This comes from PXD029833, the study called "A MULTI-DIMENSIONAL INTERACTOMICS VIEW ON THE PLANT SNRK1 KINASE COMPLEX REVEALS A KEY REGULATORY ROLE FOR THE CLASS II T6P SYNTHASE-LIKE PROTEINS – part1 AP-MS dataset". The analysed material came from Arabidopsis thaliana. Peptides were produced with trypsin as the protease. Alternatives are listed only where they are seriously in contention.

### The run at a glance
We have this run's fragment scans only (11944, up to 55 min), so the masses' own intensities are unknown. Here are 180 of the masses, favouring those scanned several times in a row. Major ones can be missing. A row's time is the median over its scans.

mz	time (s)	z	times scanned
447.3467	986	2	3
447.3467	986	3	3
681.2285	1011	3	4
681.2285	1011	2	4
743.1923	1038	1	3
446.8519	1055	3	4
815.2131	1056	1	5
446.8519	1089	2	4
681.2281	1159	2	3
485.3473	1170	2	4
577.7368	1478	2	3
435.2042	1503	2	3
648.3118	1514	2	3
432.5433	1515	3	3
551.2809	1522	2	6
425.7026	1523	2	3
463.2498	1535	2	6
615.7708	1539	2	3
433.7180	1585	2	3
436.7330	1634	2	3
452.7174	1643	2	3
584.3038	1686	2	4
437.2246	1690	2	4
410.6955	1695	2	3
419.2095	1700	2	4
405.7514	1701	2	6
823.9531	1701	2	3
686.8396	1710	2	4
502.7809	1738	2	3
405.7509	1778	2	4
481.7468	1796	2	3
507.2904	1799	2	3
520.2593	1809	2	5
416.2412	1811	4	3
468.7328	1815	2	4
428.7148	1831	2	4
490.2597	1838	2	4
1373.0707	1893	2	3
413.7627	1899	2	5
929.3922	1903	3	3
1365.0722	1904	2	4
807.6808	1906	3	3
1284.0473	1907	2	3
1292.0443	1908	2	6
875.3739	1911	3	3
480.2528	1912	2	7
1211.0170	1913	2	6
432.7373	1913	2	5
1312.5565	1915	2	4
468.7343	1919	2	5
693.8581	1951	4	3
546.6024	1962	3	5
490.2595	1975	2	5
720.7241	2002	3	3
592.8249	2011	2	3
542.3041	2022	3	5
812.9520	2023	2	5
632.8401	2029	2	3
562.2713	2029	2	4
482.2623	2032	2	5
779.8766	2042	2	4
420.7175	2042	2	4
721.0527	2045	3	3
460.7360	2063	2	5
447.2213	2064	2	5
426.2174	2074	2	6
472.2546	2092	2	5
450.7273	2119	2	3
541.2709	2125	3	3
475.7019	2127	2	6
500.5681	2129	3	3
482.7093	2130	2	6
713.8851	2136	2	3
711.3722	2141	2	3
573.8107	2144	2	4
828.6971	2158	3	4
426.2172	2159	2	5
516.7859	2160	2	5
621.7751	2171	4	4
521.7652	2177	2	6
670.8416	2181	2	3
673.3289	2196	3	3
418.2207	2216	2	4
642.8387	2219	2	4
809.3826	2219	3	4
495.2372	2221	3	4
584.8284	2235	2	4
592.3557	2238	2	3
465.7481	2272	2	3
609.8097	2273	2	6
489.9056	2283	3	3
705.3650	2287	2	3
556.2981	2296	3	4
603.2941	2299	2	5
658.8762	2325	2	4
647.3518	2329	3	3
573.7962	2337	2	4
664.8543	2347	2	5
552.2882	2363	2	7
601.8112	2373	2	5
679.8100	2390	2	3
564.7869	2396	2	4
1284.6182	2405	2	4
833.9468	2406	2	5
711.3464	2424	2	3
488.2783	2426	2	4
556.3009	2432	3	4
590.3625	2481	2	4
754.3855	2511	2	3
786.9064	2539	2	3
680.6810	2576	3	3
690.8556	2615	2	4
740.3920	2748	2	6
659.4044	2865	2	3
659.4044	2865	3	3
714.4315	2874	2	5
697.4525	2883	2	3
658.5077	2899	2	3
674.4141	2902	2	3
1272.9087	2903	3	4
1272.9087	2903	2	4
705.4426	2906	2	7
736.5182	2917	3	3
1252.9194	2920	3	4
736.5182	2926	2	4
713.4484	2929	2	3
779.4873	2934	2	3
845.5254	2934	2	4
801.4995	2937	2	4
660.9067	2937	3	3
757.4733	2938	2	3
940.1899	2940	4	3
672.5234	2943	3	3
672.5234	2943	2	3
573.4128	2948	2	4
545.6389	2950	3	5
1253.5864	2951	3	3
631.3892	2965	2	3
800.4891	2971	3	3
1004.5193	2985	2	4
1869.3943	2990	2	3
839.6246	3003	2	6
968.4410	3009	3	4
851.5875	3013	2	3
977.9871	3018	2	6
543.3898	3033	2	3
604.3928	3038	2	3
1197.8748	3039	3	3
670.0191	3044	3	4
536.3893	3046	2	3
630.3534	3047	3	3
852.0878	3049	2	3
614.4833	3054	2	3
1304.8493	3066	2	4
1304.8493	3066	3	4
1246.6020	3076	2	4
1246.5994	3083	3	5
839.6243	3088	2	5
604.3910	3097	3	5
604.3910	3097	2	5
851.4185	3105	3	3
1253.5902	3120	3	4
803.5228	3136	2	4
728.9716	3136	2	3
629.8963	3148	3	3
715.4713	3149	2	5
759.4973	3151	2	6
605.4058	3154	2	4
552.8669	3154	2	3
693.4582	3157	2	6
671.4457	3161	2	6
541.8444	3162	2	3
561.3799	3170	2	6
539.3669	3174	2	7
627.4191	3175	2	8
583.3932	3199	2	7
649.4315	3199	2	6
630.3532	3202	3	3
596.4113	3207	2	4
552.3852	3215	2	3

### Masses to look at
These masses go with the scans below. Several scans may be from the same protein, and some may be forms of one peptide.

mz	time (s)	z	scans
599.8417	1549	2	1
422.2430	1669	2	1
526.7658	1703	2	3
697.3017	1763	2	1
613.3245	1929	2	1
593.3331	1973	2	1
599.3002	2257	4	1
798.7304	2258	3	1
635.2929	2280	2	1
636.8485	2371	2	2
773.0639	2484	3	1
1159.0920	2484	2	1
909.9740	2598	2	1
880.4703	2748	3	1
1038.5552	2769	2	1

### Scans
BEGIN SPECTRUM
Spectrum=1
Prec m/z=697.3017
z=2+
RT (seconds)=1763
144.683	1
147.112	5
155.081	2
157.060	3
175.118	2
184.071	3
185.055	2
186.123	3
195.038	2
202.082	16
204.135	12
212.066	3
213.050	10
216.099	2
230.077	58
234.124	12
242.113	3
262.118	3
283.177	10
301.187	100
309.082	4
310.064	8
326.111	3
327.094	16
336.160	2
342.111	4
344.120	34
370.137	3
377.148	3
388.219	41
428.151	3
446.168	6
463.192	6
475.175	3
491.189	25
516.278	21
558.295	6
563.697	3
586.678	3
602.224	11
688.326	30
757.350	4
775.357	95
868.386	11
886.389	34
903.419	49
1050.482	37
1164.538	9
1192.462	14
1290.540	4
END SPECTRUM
Peak labels: y(1) at 147.11; y(2) at 204.14; y(3) at 301.19; y(4) at 388.22; y(6) at 516.28; y(8) at 688.33; y(9) at 775.36; y(10) at 903.42; y(11) at 1050.48; y(12) at 1164.54; b(2) at 230.08; b(3) at 344.12; b(4) at 491.19; y(2)-H2O at 186.12; y(3)-H2O at 283.18; y(9)-H2O at 757.35; y(10)-NH3 at 886.39; b(2)-H2O at 212.07; b(2)-NH3 at 213.05; b(3)-H2O at 326.11; b(3)-NH3 at 327.09; b(5)-NH3 at 602.22; a(2) at 202.08; a(4) at 463.19; int(PG) at 155.08; int(QS) at 216.10; int(NF-CO) at 234.12; int(SPG) at 242.11; int(NF) at 262.12; int(DNF) at 377.15
Top hit: NDNFQSGDGASPGK
Posterior probability: 0.99
Could also be: n/a
Protein: RRM domain-containing protein (AXX17_At3g13400, A0A178VK17)

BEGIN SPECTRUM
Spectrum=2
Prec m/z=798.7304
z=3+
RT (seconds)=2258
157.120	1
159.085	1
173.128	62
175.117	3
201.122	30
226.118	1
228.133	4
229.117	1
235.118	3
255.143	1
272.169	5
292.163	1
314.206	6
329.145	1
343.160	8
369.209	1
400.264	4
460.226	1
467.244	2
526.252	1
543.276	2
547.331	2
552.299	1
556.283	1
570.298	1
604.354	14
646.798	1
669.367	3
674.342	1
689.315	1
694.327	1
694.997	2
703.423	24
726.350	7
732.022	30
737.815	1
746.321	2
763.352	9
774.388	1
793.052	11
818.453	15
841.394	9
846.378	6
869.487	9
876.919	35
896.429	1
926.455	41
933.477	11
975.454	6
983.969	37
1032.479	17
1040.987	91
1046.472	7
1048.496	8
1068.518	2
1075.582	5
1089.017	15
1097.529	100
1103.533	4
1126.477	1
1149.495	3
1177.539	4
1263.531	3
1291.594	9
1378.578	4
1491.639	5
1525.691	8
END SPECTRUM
Peak labels: y(1) at 175.12; y(2) at 272.17; y(3) at 400.26; y(4) at 547.33; y(5) at 604.35; y(6) at 703.42; y(7) at 818.45; y(8) at 933.48; y(8)++ at 467.24; y(9) at 1048.50; y(10) at 1177.54; y(11) at 1291.59; y(13) at 1525.69; y(13)++ at 763.35; y(14)++ at 841.39; y(15)++ at 876.92; y(16)++ at 926.46; y(17)++ at 983.97; y(18)++ at 1040.99; y(18)+++ at 694.33; y(19)++ at 1097.53; y(19)+++ at 732.02; b(2) at 201.12; b(3) at 314.21; b(5) at 543.28; b(8) at 869.49; b(10)++ at 552.30; b(15)++ at 846.38; y(2)-NH3 at 255.14; y(17)-NH3++ at 975.45; y(18)-NH3++ at 1032.48; y(19)-NH3++ at 1089.02; b(5)-NH3 at 526.25; a(2) at 173.13; precursor-NH3+++ at 793.05; int(LN) at 228.13; int(PH) at 235.12; int(NDV) at 329.15; int(LND) at 343.16
Top hit: SILNDVARPHNEDDDVGFKPR
Posterior probability: 0.99
Could also be: n/a
Protein: hypothetical protein (AN1_LOCUS26742, A0A654GF01)

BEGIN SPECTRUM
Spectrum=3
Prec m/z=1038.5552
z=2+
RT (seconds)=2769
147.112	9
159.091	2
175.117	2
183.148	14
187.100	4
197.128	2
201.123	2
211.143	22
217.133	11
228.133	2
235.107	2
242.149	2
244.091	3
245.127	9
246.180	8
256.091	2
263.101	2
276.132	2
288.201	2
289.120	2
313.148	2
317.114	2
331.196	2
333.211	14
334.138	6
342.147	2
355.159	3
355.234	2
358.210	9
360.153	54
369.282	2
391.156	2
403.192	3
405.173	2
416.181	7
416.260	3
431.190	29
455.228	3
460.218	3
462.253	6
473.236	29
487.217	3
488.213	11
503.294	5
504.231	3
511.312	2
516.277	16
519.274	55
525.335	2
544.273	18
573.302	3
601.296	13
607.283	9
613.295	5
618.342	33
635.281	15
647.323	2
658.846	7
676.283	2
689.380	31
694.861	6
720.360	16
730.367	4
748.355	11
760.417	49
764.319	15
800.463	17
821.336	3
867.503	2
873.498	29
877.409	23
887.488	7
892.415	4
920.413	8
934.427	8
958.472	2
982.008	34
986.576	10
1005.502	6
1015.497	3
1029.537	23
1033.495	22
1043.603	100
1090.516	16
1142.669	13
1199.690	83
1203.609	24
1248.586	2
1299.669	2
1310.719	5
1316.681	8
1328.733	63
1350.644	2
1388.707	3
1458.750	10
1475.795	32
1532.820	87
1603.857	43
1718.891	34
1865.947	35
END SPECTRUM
Peak labels: y(1) at 147.11; y(2) at 246.18; y(3) at 333.21; y(4) at 462.25; y(5) at 519.27; y(6) at 618.34; y(7) at 689.38; y(8) at 760.42; y(9) at 873.50; y(10) at 986.58; y(11) at 1043.60; y(12) at 1142.67; y(13) at 1199.69; y(14) at 1328.73; y(15) at 1475.80; y(16) at 1532.82; y(17) at 1603.86; y(18) at 1718.89; y(19) at 1865.95; y(20)++ at 982.01; b(2) at 211.14; b(3) at 358.21; b(4) at 473.24; b(5) at 544.27; b(6) at 601.30; b(7) at 748.36; b(8) at 877.41; b(9) at 934.43; b(10) at 1033.50; b(11) at 1090.52; b(12) at 1203.61; b(13) at 1316.68; b(15) at 1458.75; y(14)-H2O at 1310.72; b(4)-H2O at 455.23; a(2) at 183.15; a(5) at 516.28; a(6) at 573.30; a(10) at 1005.50; precursor-H2O++ at 1029.54; int(PF-CO) at 217.13; int(AVG) at 228.13; int(FD-CO) at 235.11; int(AAV) at 242.15; int(DAG) at 244.09; int(PF) at 245.13; int(FD) at 263.10; int(AGF) at 276.13; int(FDA) at 334.14; int(GLIA) at 355.23; int(PFD) at 360.15; int(FDAG) at 391.16; int(AGFE) at 405.17; int(PFDA) at 431.19; int(PFDAG) at 488.21; int(PFDAGF) at 635.28
Top hit: LPFDAGFEGVGLIAAVGESVK
Posterior probability: 0.99
Could also be: n/a
Protein: hypothetical protein (AT9943_LOCUS3462, A0A7G2E2S3)

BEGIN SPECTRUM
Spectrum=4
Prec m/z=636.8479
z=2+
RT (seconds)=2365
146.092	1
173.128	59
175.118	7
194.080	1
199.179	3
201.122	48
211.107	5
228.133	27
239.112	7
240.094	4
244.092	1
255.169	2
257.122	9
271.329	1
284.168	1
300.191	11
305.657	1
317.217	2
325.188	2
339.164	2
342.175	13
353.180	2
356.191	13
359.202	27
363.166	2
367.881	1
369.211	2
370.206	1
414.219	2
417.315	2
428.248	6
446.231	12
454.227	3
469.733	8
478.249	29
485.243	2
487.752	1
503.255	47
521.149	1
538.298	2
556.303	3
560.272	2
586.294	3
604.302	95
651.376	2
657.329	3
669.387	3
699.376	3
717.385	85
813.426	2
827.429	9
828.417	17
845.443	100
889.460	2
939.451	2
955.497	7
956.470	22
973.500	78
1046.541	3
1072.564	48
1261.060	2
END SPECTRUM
Peak labels: y(1) at 175.12; y(3) at 359.20; y(4) at 446.23; y(5) at 503.26; y(6) at 604.30; y(7) at 717.39; y(8) at 845.44; y(9) at 973.50; y(10) at 1072.56; b(2) at 201.12; b(3) at 300.19; b(4) at 428.25; b(5) at 556.30; b(6) at 669.39; y(3)-NH3 at 342.18; y(5)-H2O at 485.24; y(6)-H2O at 586.29; y(7)-H2O at 699.38; y(8)-H2O at 827.43; y(8)-NH3 at 828.42; y(8)-H2O++ at 414.22; y(9)-H2O at 955.50; y(9)-NH3 at 956.47; y(9)-H2O++ at 478.25; b(5)-H2O at 538.30; b(6)-H2O at 651.38; a(2) at 173.13; int(VQ) at 228.13; int(QQ) at 257.12; int(VQQ) at 356.19; int(QQL) at 370.21
Top hit: SIVQQLTGSPSR
Posterior probability: 0.99
Could also be: n/a
Protein: Protein HAIKU1 (IKU1, O82170)

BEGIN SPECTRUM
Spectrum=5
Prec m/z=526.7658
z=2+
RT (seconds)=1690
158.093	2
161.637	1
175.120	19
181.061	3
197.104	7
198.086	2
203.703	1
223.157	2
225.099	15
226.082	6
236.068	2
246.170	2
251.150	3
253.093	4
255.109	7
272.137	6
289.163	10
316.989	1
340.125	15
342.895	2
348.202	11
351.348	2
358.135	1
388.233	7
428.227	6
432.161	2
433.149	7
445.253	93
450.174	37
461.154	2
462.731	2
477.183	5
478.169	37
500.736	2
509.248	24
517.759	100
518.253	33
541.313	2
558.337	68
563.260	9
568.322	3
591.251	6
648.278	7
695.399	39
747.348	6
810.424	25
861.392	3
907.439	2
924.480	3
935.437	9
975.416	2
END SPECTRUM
Peak labels: y(1) at 175.12; y(2) at 289.16; y(3) at 388.23; y(4) at 445.25; y(5) at 558.34; y(6) at 695.40; y(6)++ at 348.20; y(7) at 810.42; y(8)++ at 462.73; b(3) at 358.14; y(1)-NH3 at 158.09; y(2)-NH3 at 272.14; y(4)-NH3 at 428.23; y(5)-NH3 at 541.31; y(8)-NH3 at 907.44; b(2)-H2O at 225.10; b(2)-NH3 at 226.08; b(3)-H2O at 340.13; b(4)-H2O at 477.18; b(4)-NH3 at 478.17; b(5)-NH3 at 591.25; b(6)-NH3 at 648.28; b(7)-NH3 at 747.35; b(8)-NH3 at 861.39; precursor-H2O++ at 517.76; precursor-NH3++ at 518.25; int(HL-CO) at 223.16; int(HL) at 251.15; int(DH) at 253.09
Top hit: QNDHLGVNR
Posterior probability: 0.99
Could also be: n/a
Protein: Protein HAIKU1 (IKU1, O82170)

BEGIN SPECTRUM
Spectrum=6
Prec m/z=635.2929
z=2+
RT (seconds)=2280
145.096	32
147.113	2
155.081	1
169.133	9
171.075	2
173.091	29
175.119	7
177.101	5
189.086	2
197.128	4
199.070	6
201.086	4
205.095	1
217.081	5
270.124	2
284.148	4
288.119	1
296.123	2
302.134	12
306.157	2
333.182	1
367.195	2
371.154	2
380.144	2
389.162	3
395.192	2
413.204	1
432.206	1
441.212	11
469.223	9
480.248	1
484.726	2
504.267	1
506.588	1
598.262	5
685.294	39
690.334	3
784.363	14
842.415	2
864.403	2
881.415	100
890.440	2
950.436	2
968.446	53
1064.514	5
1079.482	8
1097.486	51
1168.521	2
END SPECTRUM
Peak labels: y(1) at 175.12; y(2) at 306.16; y(3) at 469.22; y(4) at 598.26; y(5) at 685.29; y(6) at 784.36; y(7) at 881.42; y(7)++ at 441.21; y(8) at 968.45; y(8)++ at 484.73; y(9) at 1097.49; y(10) at 1168.52; b(2) at 173.09; b(3) at 302.13; b(4) at 389.16; y(7)-H2O++ at 432.21; y(8)-H2O at 950.44; y(9)-H2O at 1079.48; b(2)-H2O at 155.08; b(4)-H2O at 371.15; a(2) at 145.10; int(PV-CO) at 169.13; int(ES-CO) at 189.09; int(PV) at 197.13; int(ES-H2O) at 199.07; int(AE) at 201.09; int(ES) at 217.08; int(AES) at 288.12; int(SEY) at 380.14; int(ESPV) at 413.20
Top hit: TAESPVSEYMR
Posterior probability: 0.99
Could also be: n/a
Protein: Protein HAIKU1 (IKU1, O82170)

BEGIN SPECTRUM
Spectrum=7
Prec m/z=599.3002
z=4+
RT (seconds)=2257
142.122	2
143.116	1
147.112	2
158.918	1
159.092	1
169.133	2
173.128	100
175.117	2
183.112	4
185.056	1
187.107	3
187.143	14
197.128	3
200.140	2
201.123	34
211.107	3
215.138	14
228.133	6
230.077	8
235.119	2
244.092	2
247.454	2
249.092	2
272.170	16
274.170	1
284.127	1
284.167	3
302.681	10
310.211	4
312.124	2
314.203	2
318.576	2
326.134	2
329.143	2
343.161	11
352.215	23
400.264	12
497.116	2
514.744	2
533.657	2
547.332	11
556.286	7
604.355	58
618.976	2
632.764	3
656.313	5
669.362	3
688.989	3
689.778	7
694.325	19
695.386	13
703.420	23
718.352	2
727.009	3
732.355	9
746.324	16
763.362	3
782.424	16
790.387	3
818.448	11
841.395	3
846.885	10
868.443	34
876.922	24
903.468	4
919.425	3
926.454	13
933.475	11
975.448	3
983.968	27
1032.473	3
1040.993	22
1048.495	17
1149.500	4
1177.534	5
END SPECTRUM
The same neutral mass as scan 2, at another charge and at about the same time. Recurring here: that scan's y(10), y(13)++, y(14)++, y(15)++, y(16)++, y(17)++, y(18)++ and y(18)+++.
Peak labels: y(1) at 175.12; y(2) at 272.17; y(3) at 400.26; y(4) at 547.33; y(4)++ at 274.17; y(5) at 604.36; y(5)++ at 302.68; y(6) at 703.42; y(6)++ at 352.22; y(7) at 818.45; y(8) at 933.48; y(9) at 1048.50; y(10) at 1177.53; y(13)++ at 763.36; y(14)++ at 841.40; y(15)++ at 876.92; y(16)++ at 926.45; y(17)++ at 983.97; y(17)+++ at 656.31; y(18)++ at 1040.99; y(18)+++ at 694.33; b(2) at 201.12; b(3) at 314.20; y(17)-NH3++ at 975.45; y(18)-NH3++ at 1032.47; b(2)-H2O at 183.11; a(2) at 173.13; int(LN-CO) at 200.14; int(LN) at 228.13; int(ND) at 230.08; int(PH) at 235.12; int(NE) at 244.09; int(NDV) at 329.14; int(LND) at 343.16
Top hit: SILNDVARPHNEDDDVGFKPR
Posterior probability: 0.99
Could also be: n/a
Protein: hypothetical protein (AN1_LOCUS26742, A0A654GF01)

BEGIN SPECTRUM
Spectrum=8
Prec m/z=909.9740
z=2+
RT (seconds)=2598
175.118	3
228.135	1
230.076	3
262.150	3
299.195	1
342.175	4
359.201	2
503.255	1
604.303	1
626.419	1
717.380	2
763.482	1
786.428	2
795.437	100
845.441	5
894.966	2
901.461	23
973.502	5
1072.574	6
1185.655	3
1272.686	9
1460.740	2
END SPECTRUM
Relative to scan 4, the neutral mass is about 546.25 Da heavier. Shared peaks include that scan's y(1), y(3), y(5), y(6), y(7), y(8), y(9) and y(10).
Peak labels: y(1) at 175.12; y(2) at 262.15; y(3) at 359.20; y(5) at 503.26; y(6) at 604.30; y(7) at 717.38; y(8) at 845.44; y(9) at 973.50; y(10) at 1072.57; y(11) at 1185.66; y(12) at 1272.69; y(14)++ at 795.44; b(2) at 230.08; b(13) at 1460.74; y(3)-NH3 at 342.18; y(14)-H2O++ at 786.43; precursor-NH3++ at 901.46; int(VQ) at 228.14
Top hit: NDFR[+14.0157]SIVQQLTGSPSR
Posterior probability: 0.90
Could also be: n/a
Protein: Protein HAIKU1 (IKU1, O82170)

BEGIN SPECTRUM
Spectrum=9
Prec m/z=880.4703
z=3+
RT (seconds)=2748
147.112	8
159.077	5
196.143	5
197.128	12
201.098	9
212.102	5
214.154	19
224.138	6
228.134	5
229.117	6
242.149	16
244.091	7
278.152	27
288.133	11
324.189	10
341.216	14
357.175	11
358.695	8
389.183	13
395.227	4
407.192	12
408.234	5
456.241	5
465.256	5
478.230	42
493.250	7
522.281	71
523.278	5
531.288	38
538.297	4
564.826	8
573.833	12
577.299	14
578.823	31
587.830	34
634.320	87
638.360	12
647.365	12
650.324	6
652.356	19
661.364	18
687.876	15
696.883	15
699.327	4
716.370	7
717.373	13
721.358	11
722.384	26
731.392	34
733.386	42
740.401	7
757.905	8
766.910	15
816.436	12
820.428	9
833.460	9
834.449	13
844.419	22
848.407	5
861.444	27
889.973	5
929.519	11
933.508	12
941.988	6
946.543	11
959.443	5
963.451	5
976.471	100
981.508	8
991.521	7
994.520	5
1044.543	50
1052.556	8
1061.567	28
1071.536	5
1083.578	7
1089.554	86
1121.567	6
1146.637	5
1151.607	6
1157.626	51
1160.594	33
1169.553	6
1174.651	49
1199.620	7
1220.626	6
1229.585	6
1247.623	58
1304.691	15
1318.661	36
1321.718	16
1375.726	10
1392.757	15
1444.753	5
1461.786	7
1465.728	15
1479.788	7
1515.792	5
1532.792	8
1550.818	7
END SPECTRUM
Peak labels: y(1) at 147.11; y(2) at 278.15; y(3) at 407.19; y(4) at 478.23; y(5) at 577.30; y(6) at 634.32; y(7) at 733.39; y(8) at 861.44; y(9) at 976.47; y(10) at 1089.55; y(11) at 1160.59; y(12) at 1247.62; y(13) at 1318.66; y(14) at 1465.73; y(23)++ at 1199.62; b(2) at 242.15; b(3) at 341.22; b(8) at 833.46; b(9) at 946.54; b(10) at 1061.57; b(10)++ at 531.29; b(11) at 1174.65; b(11)++ at 587.83; b(12) at 1321.72; b(12)++ at 661.36; b(13) at 1392.76; b(13)++ at 696.88; b(14) at 1479.79; b(14)++ at 740.40; b(15) at 1550.82; b(17)++ at 889.97; y(3)-H2O at 389.18; y(8)-NH3 at 844.42; y(9)-NH3 at 959.44; y(10)-H2O at 1071.54; b(2)-H2O at 224.14; b(3)-NH3 at 324.19; b(4)-NH3 at 395.23; b(7)-H2O++ at 358.70; b(8)-NH3 at 816.44; b(9)-NH3 at 929.52; b(9)-NH3++ at 465.26; b(10)-NH3 at 1044.54; b(10)-H2O++ at 522.28; b(11)-NH3 at 1157.63; b(11)-H2O++ at 578.82; b(12)-NH3 at 1304.69; b(12)-H2O++ at 652.36; b(13)-NH3 at 1375.73; b(13)-H2O++ at 687.88; b(14)-H2O at 1461.79; b(14)-H2O++ at 731.39; b(15)-H2O++ at 766.91; b(19)-H2O++ at 994.52; a(2) at 214.15; int(AS) at 159.08; int(QV) at 228.13; int(LD) at 229.12; int(DQ) at 244.09; int(LDQ) at 357.18; int(LDQV) at 456.24
Top hit: QLVAQGHVLDLFASALDQVGVAEMK
Posterior probability: 0.99
Could also be: n/a
Protein: Protein transport protein SEC23 F (SEC23F, Q8VXX0)

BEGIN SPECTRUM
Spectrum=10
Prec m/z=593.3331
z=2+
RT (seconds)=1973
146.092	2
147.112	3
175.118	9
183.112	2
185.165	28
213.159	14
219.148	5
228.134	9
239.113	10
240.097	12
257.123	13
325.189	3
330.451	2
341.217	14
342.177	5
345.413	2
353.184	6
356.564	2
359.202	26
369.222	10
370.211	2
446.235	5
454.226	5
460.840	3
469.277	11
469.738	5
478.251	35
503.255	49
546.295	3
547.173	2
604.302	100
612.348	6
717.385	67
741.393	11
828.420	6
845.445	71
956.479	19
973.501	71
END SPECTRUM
Compared with scan 4, this peptide measures about 87.03 Da lighter. Shared peaks include scan 4's y(1), y(3), y(4), y(5), y(6), y(7), y(8) and y(9). Shifted by that mass: scan 4's b(3) to 213.16 (b(2) here), b(4) to 341.22 (b(3) here), b(5) to 469.28 (b(4) here).
Peak labels: y(1) at 175.12; y(3) at 359.20; y(4) at 446.24; y(5) at 503.26; y(6) at 604.30; y(7) at 717.39; y(8) at 845.45; y(9) at 973.50; b(2) at 213.16; b(3) at 341.22; b(4) at 469.28; y(3)-NH3 at 342.18; y(8)-NH3 at 828.42; y(9)-NH3 at 956.48; y(9)-H2O++ at 478.25; a(2) at 185.17; int(VQ) at 228.13; int(QQ) at 257.12
Top hit: IVQQLTGSPSR
Posterior probability: 0.99
Could also be: n/a
Protein: Protein HAIKU1 (IKU1, O82170)

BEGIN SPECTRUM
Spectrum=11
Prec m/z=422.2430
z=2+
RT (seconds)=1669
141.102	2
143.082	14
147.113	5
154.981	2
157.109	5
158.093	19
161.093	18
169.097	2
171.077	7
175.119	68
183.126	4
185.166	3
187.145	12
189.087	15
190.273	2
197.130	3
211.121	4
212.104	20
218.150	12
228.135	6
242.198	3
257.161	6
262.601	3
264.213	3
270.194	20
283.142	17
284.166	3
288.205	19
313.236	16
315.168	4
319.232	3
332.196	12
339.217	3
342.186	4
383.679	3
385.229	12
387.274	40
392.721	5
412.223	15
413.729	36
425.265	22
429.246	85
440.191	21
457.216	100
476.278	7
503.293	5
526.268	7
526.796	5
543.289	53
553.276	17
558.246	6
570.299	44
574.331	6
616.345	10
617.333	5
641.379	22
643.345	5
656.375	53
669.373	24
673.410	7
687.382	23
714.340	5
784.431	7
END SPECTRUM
Peak labels: y(1) at 175.12; y(3) at 387.27; y(5) at 616.35; y(6) at 687.38; b(3) at 342.19; b(4) at 457.22; b(5) at 570.30; b(6) at 669.37; y(1)-H2O at 157.11; y(1)-NH3 at 158.09; y(2)-NH3 at 257.16; b(2)-NH3 at 211.12; b(4)-NH3 at 440.19; b(5)-NH3 at 553.28; a(6) at 641.38; precursor-NH3++ at 413.73
Top hit: RANDLVR
Posterior probability: 0.99
Could also be: n/a
Protein: T-complex protein 1 subunit alpha (CCT1, P28769)

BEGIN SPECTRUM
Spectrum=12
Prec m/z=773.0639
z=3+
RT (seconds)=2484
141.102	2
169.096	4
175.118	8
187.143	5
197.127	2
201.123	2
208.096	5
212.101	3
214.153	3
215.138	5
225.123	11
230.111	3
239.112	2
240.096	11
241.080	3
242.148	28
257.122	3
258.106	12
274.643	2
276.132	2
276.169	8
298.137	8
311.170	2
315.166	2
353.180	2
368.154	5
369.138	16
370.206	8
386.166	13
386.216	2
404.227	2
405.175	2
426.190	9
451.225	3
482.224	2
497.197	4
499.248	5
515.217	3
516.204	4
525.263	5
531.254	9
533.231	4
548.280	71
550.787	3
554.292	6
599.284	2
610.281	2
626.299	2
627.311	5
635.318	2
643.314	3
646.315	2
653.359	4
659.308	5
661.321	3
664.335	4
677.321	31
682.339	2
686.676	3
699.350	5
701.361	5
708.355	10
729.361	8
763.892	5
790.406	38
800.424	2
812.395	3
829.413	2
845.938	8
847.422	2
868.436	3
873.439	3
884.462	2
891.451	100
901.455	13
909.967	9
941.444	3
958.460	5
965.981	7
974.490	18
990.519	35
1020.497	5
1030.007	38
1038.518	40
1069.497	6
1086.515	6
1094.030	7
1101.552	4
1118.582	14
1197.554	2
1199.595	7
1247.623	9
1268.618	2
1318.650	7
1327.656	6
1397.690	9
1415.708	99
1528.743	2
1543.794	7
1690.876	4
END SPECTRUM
Peak labels: y(1) at 175.12; y(3) at 451.23; y(4) at 548.28; y(4)++ at 274.64; y(5) at 677.32; y(6) at 790.41; y(7) at 891.45; y(8) at 990.52; y(9) at 1118.58; y(10) at 1247.62; y(11) at 1318.65; y(12) at 1415.71; y(12)++ at 708.36; y(13) at 1543.79; y(14) at 1690.88; y(14)++ at 845.94; y(15)++ at 909.97; y(16)++ at 974.49; y(17)++ at 1038.52; b(2) at 242.15; b(3) at 370.21; b(4) at 499.25; b(5) at 627.31; b(10) at 1199.60; b(11) at 1327.66; b(11)++ at 664.34; y(4)-NH3 at 531.25; y(5)-H2O at 659.31; y(7)-H2O at 873.44; y(9)-NH3 at 1101.55; y(9)-H2O++ at 550.79; y(12)-H2O at 1397.69; y(12)-H2O++ at 699.35; y(13)-NH3++ at 763.89; y(15)-NH3++ at 901.46; y(16)-NH3++ at 965.98; y(17)-NH3++ at 1030.01; y(18)-NH3++ at 1094.03; b(2)-NH3 at 225.12; b(3)-NH3 at 353.18; b(4)-NH3 at 482.22; b(5)-NH3 at 610.28; b(7)-H2O at 884.46; a(2) at 214.15; int(PA-CO) at 141.10; int(PA) at 169.10; int(TL-CO) at 187.14; int(TL-H2O) at 197.13; int(VT) at 201.12; int(TL) at 215.14; int(QE-CO) at 230.11; int(QE-H2O) at 240.10; int(QQ) at 257.12; int(QE) at 258.11; int(QF) at 276.13; int(FK) at 276.17; int(PAE) at 298.14; int(QQE-H2O) at 368.15; int(QQE) at 386.17; int(QFK) at 404.23; int(EQF) at 405.18; int(PAEQV) at 525.26; int(QEQF) at 533.23
Top hit: LQQEQFKPAEQVTLEPFER
Posterior probability: 0.99
Could also be: n/a
Protein: rRNA 2'-O-methyltransferase fibrillarin 1 (FIB1, Q9FEF8) (or a close relative)

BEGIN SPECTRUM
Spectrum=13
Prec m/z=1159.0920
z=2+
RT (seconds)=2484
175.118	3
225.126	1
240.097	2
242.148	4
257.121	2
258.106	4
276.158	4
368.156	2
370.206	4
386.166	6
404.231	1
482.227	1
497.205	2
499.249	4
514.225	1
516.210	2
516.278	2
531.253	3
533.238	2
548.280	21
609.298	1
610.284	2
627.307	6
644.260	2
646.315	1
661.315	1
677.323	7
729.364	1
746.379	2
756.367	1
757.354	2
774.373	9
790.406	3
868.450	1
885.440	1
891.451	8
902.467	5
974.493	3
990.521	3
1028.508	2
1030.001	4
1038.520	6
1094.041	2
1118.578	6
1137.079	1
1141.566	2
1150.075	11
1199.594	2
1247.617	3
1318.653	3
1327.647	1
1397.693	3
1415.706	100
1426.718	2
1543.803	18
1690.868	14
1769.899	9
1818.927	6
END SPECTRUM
The same neutral mass as scan 12, in a different charge state and at about the same time. The peaks in common include that scan's y(9), y(10), y(11), y(12), y(13), y(14), y(16)++ and y(17)++.
Peak labels: y(1) at 175.12; y(4) at 548.28; y(5) at 677.32; y(6) at 790.41; y(7) at 891.45; y(8) at 990.52; y(9) at 1118.58; y(10) at 1247.62; y(11) at 1318.65; y(12) at 1415.71; y(13) at 1543.80; y(14) at 1690.87; y(15) at 1818.93; y(16)++ at 974.49; y(17)++ at 1038.52; b(2) at 242.15; b(3) at 370.21; b(4) at 499.25; b(5) at 627.31; b(6) at 774.37; b(7) at 902.47; b(10) at 1199.59; b(11) at 1327.65; b(12) at 1426.72; b(15) at 1769.90; y(4)-NH3 at 531.25; y(12)-H2O at 1397.69; y(17)-NH3++ at 1030.00; y(18)-NH3++ at 1094.04; b(5)-H2O at 609.30; b(5)-NH3 at 610.28; b(6)-H2O at 756.37; b(6)-NH3 at 757.35; a(6) at 746.38; precursor-H2O++ at 1150.08; int(QE-H2O) at 240.10; int(QQ) at 257.12; int(QE) at 258.11; int(QQE-H2O) at 368.16; int(QQE) at 386.17; int(QQEQ) at 514.23
Top hit: LQQEQFKPAEQVTLEPFER
Posterior probability: 0.99
Could also be: n/a
Protein: rRNA 2'-O-methyltransferase fibrillarin 1 (FIB1, Q9FEF8) (or a close relative)

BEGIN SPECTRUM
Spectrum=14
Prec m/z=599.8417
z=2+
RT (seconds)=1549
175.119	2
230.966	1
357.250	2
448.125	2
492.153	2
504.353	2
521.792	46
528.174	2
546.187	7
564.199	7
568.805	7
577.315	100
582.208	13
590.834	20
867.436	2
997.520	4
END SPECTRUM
Peak labels: -
Top hit: none found

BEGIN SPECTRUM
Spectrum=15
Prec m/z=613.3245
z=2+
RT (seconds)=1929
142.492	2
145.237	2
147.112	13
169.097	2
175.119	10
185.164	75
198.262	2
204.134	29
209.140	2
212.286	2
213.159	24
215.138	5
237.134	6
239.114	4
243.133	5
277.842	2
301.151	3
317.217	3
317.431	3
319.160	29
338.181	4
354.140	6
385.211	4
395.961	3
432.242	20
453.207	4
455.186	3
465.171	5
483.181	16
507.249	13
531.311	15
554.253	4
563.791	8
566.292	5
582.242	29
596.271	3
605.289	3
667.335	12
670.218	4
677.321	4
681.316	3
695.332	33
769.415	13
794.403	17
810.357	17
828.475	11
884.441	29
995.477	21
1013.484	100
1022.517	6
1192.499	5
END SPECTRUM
Peak labels: y(1) at 147.11; y(2) at 204.13; y(3) at 319.16; y(4) at 432.24; y(5) at 531.31; y(7) at 769.42; y(7)++ at 385.21; y(8) at 884.44; y(9) at 1013.48; y(9)++ at 507.25; y(10)++ at 563.79; b(2) at 213.16; b(6) at 695.33; b(7) at 794.40; b(9) at 1022.52; y(3)-H2O at 301.15; y(9)-H2O at 995.48; b(6)-H2O at 677.32; a(2) at 185.16; a(6) at 667.34; int(HV-CO) at 209.14; int(IE-CO) at 215.14; int(HV) at 237.13; int(TH) at 239.11; int(IE) at 243.13; int(THV) at 338.18; int(DTH) at 354.14; int(DTHV) at 453.21; int(EDTH) at 483.18
Top hit: VIEDTHVIN[+0.9840]GK
Posterior probability: 0.99
Could also be: n/a
Protein: RRM domain-containing protein (AXX17_At3g13400, A0A178VK17)

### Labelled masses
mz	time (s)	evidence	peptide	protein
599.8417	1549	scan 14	unknown	-
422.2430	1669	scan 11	RANDLVR	CCT1
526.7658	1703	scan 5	QNDHLGVNR	IKU1
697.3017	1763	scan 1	NDNFQSGDGASPGK	RRM domain-containing protein (A0A178VK17)
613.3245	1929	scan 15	VIEDTHVIN[+0.9840]GK	RRM domain-containing protein (A0A178VK17)
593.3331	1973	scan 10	IVQQLTGSPSR	IKU1
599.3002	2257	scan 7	SILNDVARPHNEDDDVGFKPR	hypothetical protein (A0A654GF01)
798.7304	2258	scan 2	SILNDVARPHNEDDDVGFKPR	hypothetical protein (A0A654GF01)
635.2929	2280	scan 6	TAESPVSEYMR	IKU1
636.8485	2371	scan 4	SIVQQLTGSPSR	IKU1
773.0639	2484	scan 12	LQQEQFKPAEQVTLEPFER	FIB1 (or a close relative)
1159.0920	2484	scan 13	LQQEQFKPAEQVTLEPFER	FIB1 (or a close relative)
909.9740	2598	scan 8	NDFR[+14.0157]SIVQQLTGSPSR	IKU1
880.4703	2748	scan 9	QLVAQGHVLDLFASALDQVGVAEMK	SEC23F
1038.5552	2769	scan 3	LPFDAGFEGVGLIAAVGESVK	hypothetical protein (A0A7G2E2S3)

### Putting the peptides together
- Scans 1 and 15: 2 peptides of RRM domain-containing protein (AXX17_At3g13400, A0A178VK17). These scans cover residues 7-20 and 76-86 of its 404 residues.
- Scans 4, 5, 6, 8 and 10: 5 peptides of Protein HAIKU1 (IKU1, O82170). These scans cover residues 6-14, 53-68 and 146-156 of its 402 residues.